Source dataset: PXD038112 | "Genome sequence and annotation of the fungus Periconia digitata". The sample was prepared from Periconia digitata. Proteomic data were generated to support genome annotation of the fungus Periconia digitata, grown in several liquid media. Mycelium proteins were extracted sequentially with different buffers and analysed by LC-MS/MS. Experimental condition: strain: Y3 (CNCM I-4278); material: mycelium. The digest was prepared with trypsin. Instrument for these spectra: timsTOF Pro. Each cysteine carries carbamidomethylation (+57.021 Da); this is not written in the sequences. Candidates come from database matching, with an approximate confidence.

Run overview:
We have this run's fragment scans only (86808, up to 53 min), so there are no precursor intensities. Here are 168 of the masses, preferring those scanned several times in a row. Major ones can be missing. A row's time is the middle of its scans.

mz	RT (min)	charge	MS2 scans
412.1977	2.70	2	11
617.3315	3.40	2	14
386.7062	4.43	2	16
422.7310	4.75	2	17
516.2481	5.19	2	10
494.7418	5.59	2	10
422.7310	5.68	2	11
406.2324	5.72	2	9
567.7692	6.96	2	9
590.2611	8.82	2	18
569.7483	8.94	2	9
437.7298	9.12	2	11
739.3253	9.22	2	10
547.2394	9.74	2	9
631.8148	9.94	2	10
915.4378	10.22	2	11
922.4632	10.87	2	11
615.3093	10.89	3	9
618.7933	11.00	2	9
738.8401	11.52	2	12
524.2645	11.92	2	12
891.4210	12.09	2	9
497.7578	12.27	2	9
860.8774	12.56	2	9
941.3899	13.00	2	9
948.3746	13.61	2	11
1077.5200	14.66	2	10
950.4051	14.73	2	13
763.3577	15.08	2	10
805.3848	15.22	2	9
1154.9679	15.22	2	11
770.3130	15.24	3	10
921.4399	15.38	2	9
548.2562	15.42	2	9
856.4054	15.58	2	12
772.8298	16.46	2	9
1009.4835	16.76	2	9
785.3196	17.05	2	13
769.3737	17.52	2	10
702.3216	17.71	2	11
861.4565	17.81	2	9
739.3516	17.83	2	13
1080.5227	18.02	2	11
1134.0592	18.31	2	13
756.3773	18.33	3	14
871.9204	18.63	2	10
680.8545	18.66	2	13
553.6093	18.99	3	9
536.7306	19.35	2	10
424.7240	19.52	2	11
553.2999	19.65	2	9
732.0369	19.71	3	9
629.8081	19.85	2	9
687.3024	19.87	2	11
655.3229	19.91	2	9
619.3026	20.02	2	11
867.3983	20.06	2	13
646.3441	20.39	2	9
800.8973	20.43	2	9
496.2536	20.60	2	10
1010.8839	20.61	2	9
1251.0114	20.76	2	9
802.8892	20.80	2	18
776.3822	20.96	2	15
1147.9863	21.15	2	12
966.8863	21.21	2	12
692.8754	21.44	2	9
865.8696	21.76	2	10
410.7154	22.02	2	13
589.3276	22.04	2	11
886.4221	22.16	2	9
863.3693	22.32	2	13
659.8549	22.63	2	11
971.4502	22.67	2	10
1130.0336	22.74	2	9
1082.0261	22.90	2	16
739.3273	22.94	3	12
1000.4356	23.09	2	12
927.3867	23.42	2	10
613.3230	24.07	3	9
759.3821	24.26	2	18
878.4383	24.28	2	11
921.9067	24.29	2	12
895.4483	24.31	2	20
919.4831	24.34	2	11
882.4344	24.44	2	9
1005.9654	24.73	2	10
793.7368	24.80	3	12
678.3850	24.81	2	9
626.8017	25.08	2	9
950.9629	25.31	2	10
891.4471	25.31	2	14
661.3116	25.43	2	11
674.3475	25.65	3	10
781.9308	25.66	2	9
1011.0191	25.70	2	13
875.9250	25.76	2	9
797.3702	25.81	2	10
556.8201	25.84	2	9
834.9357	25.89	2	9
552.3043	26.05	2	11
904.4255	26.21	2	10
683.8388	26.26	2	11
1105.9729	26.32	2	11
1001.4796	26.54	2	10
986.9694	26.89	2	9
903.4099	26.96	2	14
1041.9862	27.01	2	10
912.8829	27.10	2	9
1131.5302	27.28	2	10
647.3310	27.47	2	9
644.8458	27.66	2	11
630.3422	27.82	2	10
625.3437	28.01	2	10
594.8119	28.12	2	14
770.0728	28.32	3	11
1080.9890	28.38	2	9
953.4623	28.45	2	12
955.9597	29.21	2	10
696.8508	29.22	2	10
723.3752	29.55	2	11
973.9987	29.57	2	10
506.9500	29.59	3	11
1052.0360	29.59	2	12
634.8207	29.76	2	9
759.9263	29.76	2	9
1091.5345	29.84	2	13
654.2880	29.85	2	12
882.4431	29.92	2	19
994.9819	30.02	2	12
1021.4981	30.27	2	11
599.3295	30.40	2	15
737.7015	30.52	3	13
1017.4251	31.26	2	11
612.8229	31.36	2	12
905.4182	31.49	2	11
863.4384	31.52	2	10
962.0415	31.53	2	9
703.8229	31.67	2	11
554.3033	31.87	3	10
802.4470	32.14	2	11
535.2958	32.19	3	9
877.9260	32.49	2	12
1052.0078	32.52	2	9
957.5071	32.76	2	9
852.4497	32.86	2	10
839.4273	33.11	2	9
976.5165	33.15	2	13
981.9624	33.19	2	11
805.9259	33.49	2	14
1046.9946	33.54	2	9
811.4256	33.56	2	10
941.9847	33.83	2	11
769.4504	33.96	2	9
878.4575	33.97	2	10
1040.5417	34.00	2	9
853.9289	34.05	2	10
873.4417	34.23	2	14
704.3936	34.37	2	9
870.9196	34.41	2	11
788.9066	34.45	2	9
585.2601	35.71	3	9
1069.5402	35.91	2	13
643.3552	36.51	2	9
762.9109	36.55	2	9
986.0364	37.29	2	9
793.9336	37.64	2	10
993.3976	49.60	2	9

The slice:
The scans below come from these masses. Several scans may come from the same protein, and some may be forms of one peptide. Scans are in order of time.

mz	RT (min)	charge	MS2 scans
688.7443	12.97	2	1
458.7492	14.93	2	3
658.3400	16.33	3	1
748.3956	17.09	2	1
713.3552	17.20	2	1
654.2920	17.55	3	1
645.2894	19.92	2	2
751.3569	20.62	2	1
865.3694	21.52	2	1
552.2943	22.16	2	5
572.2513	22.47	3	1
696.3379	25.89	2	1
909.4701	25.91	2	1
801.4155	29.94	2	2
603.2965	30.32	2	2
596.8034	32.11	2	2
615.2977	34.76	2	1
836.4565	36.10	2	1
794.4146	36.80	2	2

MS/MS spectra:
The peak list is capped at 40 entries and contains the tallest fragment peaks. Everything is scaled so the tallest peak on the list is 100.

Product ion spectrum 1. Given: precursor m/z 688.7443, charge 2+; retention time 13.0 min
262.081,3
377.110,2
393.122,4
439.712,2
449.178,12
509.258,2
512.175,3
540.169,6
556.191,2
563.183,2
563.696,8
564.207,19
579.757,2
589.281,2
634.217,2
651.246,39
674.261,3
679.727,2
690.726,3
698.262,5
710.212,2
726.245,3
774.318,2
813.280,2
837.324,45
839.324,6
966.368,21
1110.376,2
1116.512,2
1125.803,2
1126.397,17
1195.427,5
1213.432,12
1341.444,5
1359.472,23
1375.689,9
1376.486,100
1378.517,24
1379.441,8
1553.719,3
Fragment ions: 377.110 is internal SCE | 393.122 is b3-H2O | 512.175 is a4 | 540.169 is b4 | 563.183 is internal SCEW | 563.696 is y8²⁺ | 564.207 is y4 | 634.217 is y5-NH3 | 651.246 is y5 | 726.245 is b5 | 813.280 is b6 | 837.324 is y6 | 966.368 is y7 | 1126.397 is y8 | 1195.427 is y9-H2O | 1213.432 is y9 | 1376.486 is p
Proposed peptides:
1. YSCEWSDCNR (high, 99%)
Protein: C2H2-type domain-containing protein (PDIGIT_LOCUS1007, A0A9W4U3A0)

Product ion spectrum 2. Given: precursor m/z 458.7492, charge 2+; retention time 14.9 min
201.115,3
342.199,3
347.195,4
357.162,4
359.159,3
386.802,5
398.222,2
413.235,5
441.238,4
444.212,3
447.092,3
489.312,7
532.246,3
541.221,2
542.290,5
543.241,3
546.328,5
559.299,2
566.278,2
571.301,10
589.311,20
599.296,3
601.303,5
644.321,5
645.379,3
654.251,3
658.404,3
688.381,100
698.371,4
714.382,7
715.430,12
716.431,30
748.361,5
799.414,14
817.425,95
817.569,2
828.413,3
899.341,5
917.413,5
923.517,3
Fragment ions: 347.195 is y3 | 571.301 is y5-H2O | 589.311 is y5 | 688.381 is y6 | 799.414 is y7-H2O | 817.425 is y7
Proposed peptides:
1. VEVEIAEK (medium, 70%)
Protein: C2H2-type domain-containing protein (PDIGIT_LOCUS1007, A0A9W4U3A0), if the peptide is right

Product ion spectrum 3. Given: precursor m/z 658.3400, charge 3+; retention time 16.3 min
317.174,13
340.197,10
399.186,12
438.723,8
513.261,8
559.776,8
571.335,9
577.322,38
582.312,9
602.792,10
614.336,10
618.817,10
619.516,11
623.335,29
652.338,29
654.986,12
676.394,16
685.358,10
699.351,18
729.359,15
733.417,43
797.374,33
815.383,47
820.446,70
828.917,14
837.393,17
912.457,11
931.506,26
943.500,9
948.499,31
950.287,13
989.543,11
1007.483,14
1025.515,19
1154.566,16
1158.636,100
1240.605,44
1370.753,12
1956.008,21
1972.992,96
Fragment ions: 317.174 is b3 | 399.186 is b8-H2O²⁺ | 513.261 is b10²⁺ | 577.322 is y5 | 614.336 is y12-H2O²⁺ | 623.335 is y12²⁺ | 652.338 is p-H2O³⁺ | 676.394 is y6 | 733.417 is y7 | 797.374 is b8-H2O | 815.383 is b8 | 820.446 is y8 | 828.917 is y16²⁺ | 943.500 is y18²⁺ | 948.499 is y9 | 1025.515 is b10 | 1158.636 is y11 | 1240.605 is b12
Proposed peptides:
1. STKPDQASPLQSGVVTTTR (high, 99%)
Protein: Uncharacterized protein (PDIGIT_LOCUS15625, A0A9W4UXV2)

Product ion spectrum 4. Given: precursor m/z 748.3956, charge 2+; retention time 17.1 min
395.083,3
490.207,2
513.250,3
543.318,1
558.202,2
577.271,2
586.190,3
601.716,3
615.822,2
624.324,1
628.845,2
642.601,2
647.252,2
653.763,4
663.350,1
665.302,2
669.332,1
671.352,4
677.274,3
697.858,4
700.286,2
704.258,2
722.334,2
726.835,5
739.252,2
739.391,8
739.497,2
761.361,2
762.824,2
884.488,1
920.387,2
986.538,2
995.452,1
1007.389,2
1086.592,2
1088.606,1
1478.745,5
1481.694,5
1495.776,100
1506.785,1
Fragment ions: no assignments
Proposed peptides: unidentified

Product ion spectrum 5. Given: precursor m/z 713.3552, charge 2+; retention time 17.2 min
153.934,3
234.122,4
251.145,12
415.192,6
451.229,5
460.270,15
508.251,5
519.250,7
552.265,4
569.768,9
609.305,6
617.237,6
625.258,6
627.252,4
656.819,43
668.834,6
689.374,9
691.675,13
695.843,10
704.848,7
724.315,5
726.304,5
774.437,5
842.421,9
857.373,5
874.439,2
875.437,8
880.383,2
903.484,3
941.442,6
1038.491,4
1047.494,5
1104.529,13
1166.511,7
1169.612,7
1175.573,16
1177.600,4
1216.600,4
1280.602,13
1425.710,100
Fragment ions: 251.145 is b2 | 451.229 is b4 | 460.270 is y4 | 519.250 is b10²⁺ | 552.265 is b5 | 656.819 is y12²⁺ | 704.848 is p-NH3²⁺ | 874.439 is y8 | 1104.529 is y10 | 1166.511 is b11 | 1175.573 is y11 | 1425.710 is p
Proposed peptides:
1. LHAETADVEAEIK (high, 98%)
Protein: Structural maintenance of chromosomes protein (PDIGIT_LOCUS11896, A0A9W4UQ56)

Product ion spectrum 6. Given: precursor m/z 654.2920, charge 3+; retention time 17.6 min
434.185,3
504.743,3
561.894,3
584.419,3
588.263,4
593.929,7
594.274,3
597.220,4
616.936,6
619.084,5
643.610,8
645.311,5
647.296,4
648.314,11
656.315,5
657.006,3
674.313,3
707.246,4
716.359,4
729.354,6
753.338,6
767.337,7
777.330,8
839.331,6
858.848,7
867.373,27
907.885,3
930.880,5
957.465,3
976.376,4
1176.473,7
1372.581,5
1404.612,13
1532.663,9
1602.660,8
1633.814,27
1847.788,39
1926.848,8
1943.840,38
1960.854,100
Fragment ions: 597.220 is y4 | 645.311 is y10²⁺ | 674.313 is b12-NH3²⁺ | 839.331 is y6 | 858.848 is y14-NH3²⁺ | 867.373 is y14²⁺ | 976.376 is y7 | 1404.612 is y11 | 1532.663 is y12 | 1602.660 is y13-NH3 | 1847.788 is y15
Proposed peptides:
1. INNSQDISLHNQHDYY (high, 98%)
Protein: amidophosphoribosyltransferase (PDIGIT_LOCUS1409, A0A9W4U651)

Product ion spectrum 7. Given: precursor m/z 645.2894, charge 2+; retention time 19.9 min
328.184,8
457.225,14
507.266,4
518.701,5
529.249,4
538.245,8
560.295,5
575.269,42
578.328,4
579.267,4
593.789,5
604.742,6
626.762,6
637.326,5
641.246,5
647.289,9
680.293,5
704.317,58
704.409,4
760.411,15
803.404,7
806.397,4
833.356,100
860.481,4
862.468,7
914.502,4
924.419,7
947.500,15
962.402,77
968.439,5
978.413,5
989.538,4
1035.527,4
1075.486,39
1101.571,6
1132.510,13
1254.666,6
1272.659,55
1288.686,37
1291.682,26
Fragment ions: 328.184 is b3 | 457.225 is b4 | 538.245 is y9²⁺ | 579.267 is y10-NH3²⁺ | 647.289 is y5 | 704.317 is y6 | 833.356 is y7 | 962.402 is y8 | 1075.486 is y9
Proposed peptides:
1. DVLEEGDEVER (high, 99%)
Protein: Bicarbonate transporter-like transmembrane domain-containing protein (PDIGIT_LOCUS4065, A0A9W4U7U7)

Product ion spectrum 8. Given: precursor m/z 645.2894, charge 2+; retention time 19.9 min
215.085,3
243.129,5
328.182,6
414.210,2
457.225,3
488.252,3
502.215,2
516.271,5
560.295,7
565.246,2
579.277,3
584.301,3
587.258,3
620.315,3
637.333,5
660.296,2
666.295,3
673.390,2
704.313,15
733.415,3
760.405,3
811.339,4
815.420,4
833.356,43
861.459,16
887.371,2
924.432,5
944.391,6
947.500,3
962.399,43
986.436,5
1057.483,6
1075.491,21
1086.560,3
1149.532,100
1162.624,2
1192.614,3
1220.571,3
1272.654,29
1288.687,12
The same precursor as scan 7 and at about the same time. Shared peaks include that scan's b3, b4, y6, y7, y8 and y9.
Fragment ions: 328.182 is b3 | 457.225 is b4 | 579.277 is y10-NH3²⁺ | 704.313 is y6 | 833.356 is y7 | 887.371 is b8 | 944.391 is y8-H2O | 962.399 is y8 | 986.436 is b9 | 1057.483 is y9-H2O | 1075.491 is y9
Proposed peptides:
1. DVLEEGDEVER (high, 99%)
Protein: Bicarbonate transporter-like transmembrane domain-containing protein (PDIGIT_LOCUS4065, A0A9W4U7U7)

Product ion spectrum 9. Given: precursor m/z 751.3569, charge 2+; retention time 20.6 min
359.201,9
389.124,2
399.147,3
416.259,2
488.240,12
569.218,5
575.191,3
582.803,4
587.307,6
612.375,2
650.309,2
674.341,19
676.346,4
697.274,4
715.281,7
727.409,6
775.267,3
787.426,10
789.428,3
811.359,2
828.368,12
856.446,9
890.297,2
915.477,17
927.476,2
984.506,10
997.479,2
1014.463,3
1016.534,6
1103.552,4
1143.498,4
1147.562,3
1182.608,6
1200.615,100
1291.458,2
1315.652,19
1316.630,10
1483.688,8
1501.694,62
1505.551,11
Fragment ions: 359.201 is y3 | 399.147 is b4 | 488.240 is y4 | 569.218 is b6-H2O | 587.307 is y5 | 674.341 is y6 | 697.274 is b7-H2O | 715.281 is b7 | 787.426 is y7 | 828.368 is b8 | 915.477 is y8 | 1014.463 is b10 | 1016.534 is y9 | 1103.552 is y10 | 1143.498 is b11 | 1182.608 is y11-H2O | 1200.615 is y11 | 1315.652 is y12 | 1501.694 is p
Proposed peptides:
1. DADPSTQLSVEPSR (high, 99%)
Protein: C2H2-type domain-containing protein (PDIGIT_LOCUS1007, A0A9W4U3A0)
Likely co-fragmented peptide: DASDEGAEDPVLQR/2 at m/z 751.34, with 389.124 is b4 | 416.259 is y3 | 575.191 is b6 | 612.375 is y5 | 775.267 is b8 | 856.446 is y7 | 890.297 is b9 | 927.476 is y8 | 984.506 is y9

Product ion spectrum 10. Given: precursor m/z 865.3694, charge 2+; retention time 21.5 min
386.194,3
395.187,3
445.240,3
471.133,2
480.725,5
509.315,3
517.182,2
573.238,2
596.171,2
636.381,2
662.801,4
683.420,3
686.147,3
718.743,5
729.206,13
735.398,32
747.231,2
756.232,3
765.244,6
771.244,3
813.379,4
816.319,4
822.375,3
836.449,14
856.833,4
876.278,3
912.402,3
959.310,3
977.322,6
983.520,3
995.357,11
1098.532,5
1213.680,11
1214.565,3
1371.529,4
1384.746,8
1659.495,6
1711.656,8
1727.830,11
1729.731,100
Fragment ions: 509.315 is y5 | 517.182 is b4 | 662.801 is y12-H2O²⁺ | 735.398 is y7 | 747.231 is b6 | 836.449 is y8 | 876.278 is b7-H2O | 977.322 is b8-H2O | 983.520 is y9 | 995.357 is b8 | 1098.532 is y10 | 1371.529 is b12-H2O
Proposed peptides:
1. EEEEDDFTPEPAPPK (fairly high, 90%)
Protein: Structural maintenance of chromosomes protein (PDIGIT_LOCUS11896, A0A9W4UQ56)

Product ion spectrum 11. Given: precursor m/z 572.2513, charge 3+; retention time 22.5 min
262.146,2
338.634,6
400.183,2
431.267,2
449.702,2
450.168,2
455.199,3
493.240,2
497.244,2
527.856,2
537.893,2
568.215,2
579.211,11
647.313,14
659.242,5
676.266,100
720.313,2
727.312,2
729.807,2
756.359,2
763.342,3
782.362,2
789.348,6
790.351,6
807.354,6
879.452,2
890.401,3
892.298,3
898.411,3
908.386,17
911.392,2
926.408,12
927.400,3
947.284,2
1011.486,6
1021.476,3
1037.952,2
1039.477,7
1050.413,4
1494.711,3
Fragment ions: 338.634 is y5²⁺ | 450.168 is y3 | 455.199 is b7-NH3²⁺ | 568.215 is internal PFYC | 579.211 is y4 | 647.313 is b5-H2O | 659.242 is y5-NH3 | 676.266 is y5 | 720.313 is y11-H2O²⁺ | 789.348 is y6 | 807.354 is b6-H2O | 890.401 is y7 | 908.386 is b7-H2O | 926.408 is b7 | 1011.486 is a8 | 1021.476 is b8-H2O | 1039.477 is b8 | 1050.413 is y8
Proposed peptides:
1. EKPFYCTLPECDR (fairly high, 90%)
Protein: C2H2-type domain-containing protein (PDIGIT_LOCUS1007, A0A9W4U3A0)

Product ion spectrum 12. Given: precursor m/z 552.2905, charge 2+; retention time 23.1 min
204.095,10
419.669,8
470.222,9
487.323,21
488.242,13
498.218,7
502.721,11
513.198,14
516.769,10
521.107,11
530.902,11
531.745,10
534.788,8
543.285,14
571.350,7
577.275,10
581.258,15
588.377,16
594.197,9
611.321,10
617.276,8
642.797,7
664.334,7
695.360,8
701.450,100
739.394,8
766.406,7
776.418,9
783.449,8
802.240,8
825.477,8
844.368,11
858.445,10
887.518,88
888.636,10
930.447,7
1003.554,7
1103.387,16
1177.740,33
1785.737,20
Fragment ions: 487.323 is y4 | 498.218 is b5-H2O | 571.350 is y5-NH3 | 617.276 is b6 | 701.450 is y6 | 887.518 is y8
Proposed peptides:
1. TDDALTLVQK (fairly high, 90%)
Protein: Dihydroxyacetone kinase (PDIGIT_LOCUS5724, A0A9W4UBM7)

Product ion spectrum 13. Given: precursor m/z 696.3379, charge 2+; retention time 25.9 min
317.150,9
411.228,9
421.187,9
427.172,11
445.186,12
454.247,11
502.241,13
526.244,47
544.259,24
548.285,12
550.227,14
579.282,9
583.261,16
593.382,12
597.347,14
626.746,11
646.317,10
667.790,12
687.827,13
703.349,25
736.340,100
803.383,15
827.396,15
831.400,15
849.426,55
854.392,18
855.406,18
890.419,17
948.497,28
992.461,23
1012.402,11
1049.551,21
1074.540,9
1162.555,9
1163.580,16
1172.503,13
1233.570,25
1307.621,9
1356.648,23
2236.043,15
Fragment ions: 548.285 is y5 | 687.827 is p-NH3²⁺ | 992.461 is y9 | 1162.555 is y11
Proposed peptides:
1. TQGLSDEIAAMQK (medium, 65%)
Protein: Structural maintenance of chromosomes protein (PDIGIT_LOCUS11896, A0A9W4UQ56), if the peptide is right
Likely co-fragmented peptide: DDITVLGTASADSK/2 at m/z 696.85, with 544.259 is b5 | 849.426 is y9 | 948.497 is y10 | 1049.551 is y11

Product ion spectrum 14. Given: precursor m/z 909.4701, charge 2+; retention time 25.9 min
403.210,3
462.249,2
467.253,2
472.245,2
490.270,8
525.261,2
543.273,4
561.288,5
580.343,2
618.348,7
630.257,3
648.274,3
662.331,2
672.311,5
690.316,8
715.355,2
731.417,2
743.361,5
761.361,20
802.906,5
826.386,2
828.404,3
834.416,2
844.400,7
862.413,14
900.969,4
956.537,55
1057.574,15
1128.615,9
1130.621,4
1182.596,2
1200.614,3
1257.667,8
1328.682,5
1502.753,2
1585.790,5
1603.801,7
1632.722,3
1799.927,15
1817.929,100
Fragment ions: 472.245 is b5-H2O | 543.273 is b6-H2O | 561.288 is b6 | 580.343 is internal PQIQL | 618.348 is y5 | 672.311 is b7-H2O | 731.417 is y6 | 743.361 is b8-H2O | 761.361 is b8 | 834.416 is a9 | 844.400 is b9-H2O | 862.413 is b9 | 900.969 is p-NH3²⁺ | 956.537 is y8 | 1057.574 is y9 | 1128.615 is y10 | 1182.596 is b12-H2O | 1200.614 is b12 | 1257.667 is y11 | 1328.682 is b13 | 1502.753 is y14 | 1585.790 is y15-H2O | 1603.801 is y15
Proposed peptides:
1. TLTSSAEATPQIQLTEK (high, 99%)
Protein: OPT family small oligopeptide transporter (PDIGIT_LOCUS5858, A0A9W4XPN7)

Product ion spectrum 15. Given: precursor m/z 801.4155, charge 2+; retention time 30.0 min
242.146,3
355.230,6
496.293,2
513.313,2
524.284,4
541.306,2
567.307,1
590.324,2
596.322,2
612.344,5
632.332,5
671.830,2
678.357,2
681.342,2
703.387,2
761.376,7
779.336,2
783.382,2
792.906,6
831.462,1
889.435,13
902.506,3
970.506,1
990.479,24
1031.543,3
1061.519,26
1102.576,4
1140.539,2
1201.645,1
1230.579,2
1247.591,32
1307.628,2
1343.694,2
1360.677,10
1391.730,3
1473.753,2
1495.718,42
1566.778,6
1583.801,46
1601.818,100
Fragment ions: 242.146 is b2 | 355.230 is b3 | 513.313 is a4 | 524.284 is b4-NH3 | 541.306 is b4 | 612.344 is b5 | 632.332 is y5 | 671.830 is y11-H2O²⁺ | 761.376 is y6 | 792.906 is p-NH3²⁺ | 889.435 is y7 | 970.506 is b8 | 990.479 is y8 | 1061.519 is y9 | 1230.579 is y10-NH3 | 1247.591 is y10 | 1360.677 is y11 | 1473.753 is y12 | 1601.818 is p
Proposed peptides:
1. QLLWATQESEQLR (high, 99%)
Protein: C2H2-type domain-containing protein (PDIGIT_LOCUS1007, A0A9W4U3A0)

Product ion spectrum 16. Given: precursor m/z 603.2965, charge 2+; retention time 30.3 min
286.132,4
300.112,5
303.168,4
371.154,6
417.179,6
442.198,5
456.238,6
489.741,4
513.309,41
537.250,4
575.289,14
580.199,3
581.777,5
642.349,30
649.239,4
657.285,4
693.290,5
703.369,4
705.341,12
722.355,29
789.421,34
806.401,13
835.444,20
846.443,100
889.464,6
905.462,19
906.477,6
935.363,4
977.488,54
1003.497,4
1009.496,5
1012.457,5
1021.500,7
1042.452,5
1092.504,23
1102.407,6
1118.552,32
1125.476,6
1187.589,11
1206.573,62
Fragment ions: 300.112 is b3 | 371.154 is b4 | 575.289 is y5 | 722.355 is y6 | 835.444 is y7 | 906.477 is y8 | 1003.497 is y9-H2O | 1021.500 is y9 | 1042.452 is b10-NH3 | 1118.552 is y10
Proposed peptides:
1. SPDALFANGWK (high, 99%)
Protein: OPT family small oligopeptide transporter (PDIGIT_LOCUS5858, A0A9W4XPN7)

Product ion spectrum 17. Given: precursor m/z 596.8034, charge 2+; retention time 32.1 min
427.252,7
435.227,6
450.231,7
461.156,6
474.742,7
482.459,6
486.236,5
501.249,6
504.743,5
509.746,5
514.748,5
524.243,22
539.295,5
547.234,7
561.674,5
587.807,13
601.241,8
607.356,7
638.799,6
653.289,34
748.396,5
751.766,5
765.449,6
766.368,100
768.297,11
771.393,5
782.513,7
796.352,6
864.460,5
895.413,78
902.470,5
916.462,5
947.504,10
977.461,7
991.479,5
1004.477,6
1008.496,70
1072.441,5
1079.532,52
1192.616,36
Fragment ions: 427.252 is b4 | 524.243 is y4 | 587.807 is p-H2O²⁺ | 653.289 is y5 | 766.368 is y6 | 895.413 is y7 | 991.479 is y8-NH3 | 1008.496 is y8 | 1079.532 is y9 | 1192.616 is p
Proposed peptides:
1. IALELESFDR (high, 99%)
Protein: Structural maintenance of chromosomes protein (PDIGIT_LOCUS11896, A0A9W4UQ56)

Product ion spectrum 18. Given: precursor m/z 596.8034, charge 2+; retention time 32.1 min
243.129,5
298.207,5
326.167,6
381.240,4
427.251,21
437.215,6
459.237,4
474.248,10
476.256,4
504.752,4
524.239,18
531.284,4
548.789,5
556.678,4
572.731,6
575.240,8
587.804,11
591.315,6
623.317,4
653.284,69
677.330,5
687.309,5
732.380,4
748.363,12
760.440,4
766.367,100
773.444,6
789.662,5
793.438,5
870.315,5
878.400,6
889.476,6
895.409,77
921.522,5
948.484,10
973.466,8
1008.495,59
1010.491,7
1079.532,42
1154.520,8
Same precursor as scan 17 and at about the same time. Recurring here: that scan's b4, y4, y5, y6, y7, y8 and y9.
Fragment ions: 298.207 is b3 | 427.251 is b4 | 437.215 is y3 | 504.752 is y8²⁺ | 524.239 is y4 | 587.804 is p-H2O²⁺ | 653.284 is y5 | 748.363 is y6-H2O | 766.367 is y6 | 895.409 is y7 | 1008.495 is y8 | 1079.532 is y9
Proposed peptides:
1. IALELESFDR (high, 99%)
Protein: Structural maintenance of chromosomes protein (PDIGIT_LOCUS11896, A0A9W4UQ56)

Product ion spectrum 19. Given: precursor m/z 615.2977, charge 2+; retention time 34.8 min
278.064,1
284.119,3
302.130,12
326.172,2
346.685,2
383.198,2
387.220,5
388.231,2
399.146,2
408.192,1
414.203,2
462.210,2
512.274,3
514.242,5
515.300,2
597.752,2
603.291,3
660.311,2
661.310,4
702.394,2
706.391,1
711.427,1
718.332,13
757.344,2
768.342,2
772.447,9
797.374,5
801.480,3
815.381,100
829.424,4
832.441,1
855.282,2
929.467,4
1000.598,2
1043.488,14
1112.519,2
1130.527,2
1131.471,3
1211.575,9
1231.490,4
Fragment ions: 284.119 is b3-H2O | 302.130 is b3 | 326.172 is internal DLP | 383.198 is y4 | 408.192 is y8²⁺ | 512.274 is b5 | 514.242 is y5 | 603.291 is internal PGFMGL | 661.310 is y6 | 718.332 is y7 | 815.381 is y8 | 1043.488 is y10 | 1112.519 is y11-H2O | 1130.527 is y11
Proposed peptides:
1. VSDLPGFMGLGH (high, 99%)
Protein: amidophosphoribosyltransferase (PDIGIT_LOCUS1409, A0A9W4U651)

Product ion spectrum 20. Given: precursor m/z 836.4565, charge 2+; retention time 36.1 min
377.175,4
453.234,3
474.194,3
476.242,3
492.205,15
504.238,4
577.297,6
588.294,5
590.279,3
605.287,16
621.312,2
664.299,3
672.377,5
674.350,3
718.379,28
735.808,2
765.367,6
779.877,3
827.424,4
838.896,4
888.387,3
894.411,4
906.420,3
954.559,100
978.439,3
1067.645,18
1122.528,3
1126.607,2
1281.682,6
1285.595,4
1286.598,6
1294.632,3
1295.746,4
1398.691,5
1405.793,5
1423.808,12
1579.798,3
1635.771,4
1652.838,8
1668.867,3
Fragment ions: 377.175 is b3 | 474.194 is b4-H2O | 492.205 is b4 | 504.238 is internal FQDI | 577.297 is a5 | 605.287 is b5 | 718.379 is b6 | 954.559 is y9 | 1067.645 is y10 | 1295.746 is y12 | 1405.793 is y13-H2O | 1423.808 is y13
Proposed peptides:
1. TFQDILPGQAVILEK (fairly high, 90%)
Protein: amidophosphoribosyltransferase (PDIGIT_LOCUS1409, A0A9W4U651)

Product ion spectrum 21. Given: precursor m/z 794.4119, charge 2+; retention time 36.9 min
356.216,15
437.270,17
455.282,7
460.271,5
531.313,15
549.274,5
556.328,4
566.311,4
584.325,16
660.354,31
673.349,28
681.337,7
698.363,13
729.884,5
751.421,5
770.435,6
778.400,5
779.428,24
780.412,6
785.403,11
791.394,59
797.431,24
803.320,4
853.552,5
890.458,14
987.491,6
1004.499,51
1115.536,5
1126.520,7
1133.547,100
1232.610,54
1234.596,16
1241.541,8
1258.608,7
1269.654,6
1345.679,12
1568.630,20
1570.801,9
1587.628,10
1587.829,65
Fragment ions: 356.216 is b3 | 437.270 is b4-H2O | 455.282 is b4 | 460.271 is y4 | 531.313 is y5 | 556.328 is a5 | 566.311 is b5-H2O | 584.325 is b5 | 660.354 is y6 | 673.349 is y12²⁺ | 681.337 is b6-NH3 | 698.363 is b6 | 729.884 is y13²⁺ | 779.428 is b7-H2O | 780.412 is b7-NH3 | 785.403 is p-H2O²⁺ | 791.394 is y7 | 797.431 is b7 | 890.458 is y8 | 987.491 is y9-NH3 | 1004.499 is y9 | 1115.536 is y10-H2O | 1133.547 is y10 | 1232.610 is y11 | 1345.679 is y12
Proposed peptides:
1. ELLVENVMEAEIAK (high, 99%)
Protein: C2H2-type domain-containing protein (PDIGIT_LOCUS1007, A0A9W4U3A0)

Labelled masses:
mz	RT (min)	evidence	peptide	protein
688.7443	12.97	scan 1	YSCEWSDCNR	C2H2-type domain-containing protein (A0A9W4U3A0)
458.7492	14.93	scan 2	VEVEIAEK (uncertain)	C2H2-type domain-containing protein (A0A9W4U3A0), if the peptide is right
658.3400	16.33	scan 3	STKPDQASPLQSGVVTTTR	Uncharacterized protein (A0A9W4UXV2)
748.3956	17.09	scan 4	not assigned	-
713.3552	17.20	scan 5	LHAETADVEAEIK	Structural maintenance of chromosomes protein (A0A9W4UQ56)
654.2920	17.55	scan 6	INNSQDISLHNQHDYY	amidophosphoribosyltransferase (A0A9W4U651)
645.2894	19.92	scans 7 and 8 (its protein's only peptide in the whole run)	DVLEEGDEVER	Bicarbonate transporter-like transmembrane domain-containing protein (A0A9W4U7U7) (rests on one peptide)
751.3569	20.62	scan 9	DADPSTQLSVEPSR	C2H2-type domain-containing protein (A0A9W4U3A0)
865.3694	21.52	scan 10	EEEEDDFTPEPAPPK	Structural maintenance of chromosomes protein (A0A9W4UQ56)
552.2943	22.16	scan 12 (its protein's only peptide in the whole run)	TDDALTLVQK	Dihydroxyacetone kinase (A0A9W4UBM7) (rests on one peptide)
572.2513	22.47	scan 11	EKPFYCTLPECDR	C2H2-type domain-containing protein (A0A9W4U3A0)
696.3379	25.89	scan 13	TQGLSDEIAAMQK (uncertain)	Structural maintenance of chromosomes protein (A0A9W4UQ56), if the peptide is right
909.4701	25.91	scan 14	TLTSSAEATPQIQLTEK	OPT family small oligopeptide transporter (A0A9W4XPN7)
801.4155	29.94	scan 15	QLLWATQESEQLR	C2H2-type domain-containing protein (A0A9W4U3A0)
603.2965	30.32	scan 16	SPDALFANGWK	OPT family small oligopeptide transporter (A0A9W4XPN7)
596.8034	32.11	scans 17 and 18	IALELESFDR	Structural maintenance of chromosomes protein (A0A9W4UQ56)
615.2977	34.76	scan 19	VSDLPGFMGLGH	amidophosphoribosyltransferase (A0A9W4U651)
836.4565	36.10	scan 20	TFQDILPGQAVILEK	amidophosphoribosyltransferase (A0A9W4U651)
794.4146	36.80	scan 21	ELLVENVMEAEIAK	C2H2-type domain-containing protein (A0A9W4U3A0)

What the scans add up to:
- Scans 1, 9, 11, 15 and 21: 5 peptides of C2H2-type domain-containing protein (PDIGIT_LOCUS1007, A0A9W4U3A0). These scans cover residues 130-139, 160-172, 300-312, 330-343 and 366-379 of its 420 residues. Scan 2 may belong here too.
- Scans 5, 10, 17 and 18: 3 peptides of Structural maintenance of chromosomes protein (PDIGIT_LOCUS11896, A0A9W4UQ56). These scans cover residues 39-53, 966-975 and 1018-1030 of its 1435 residues. Scan 13 may belong here too.
- Scans 6, 19 and 20: 3 peptides of amidophosphoribosyltransferase (PDIGIT_LOCUS1409, A0A9W4U651). These scans cover residues 66-77, 227-241 and 582-597 of its 597 residues.
- Scans 14 and 16: 2 peptides of OPT family small oligopeptide transporter (PDIGIT_LOCUS5858, A0A9W4XPN7). These scans cover residues 9-25 and 243-253 of its 780 residues.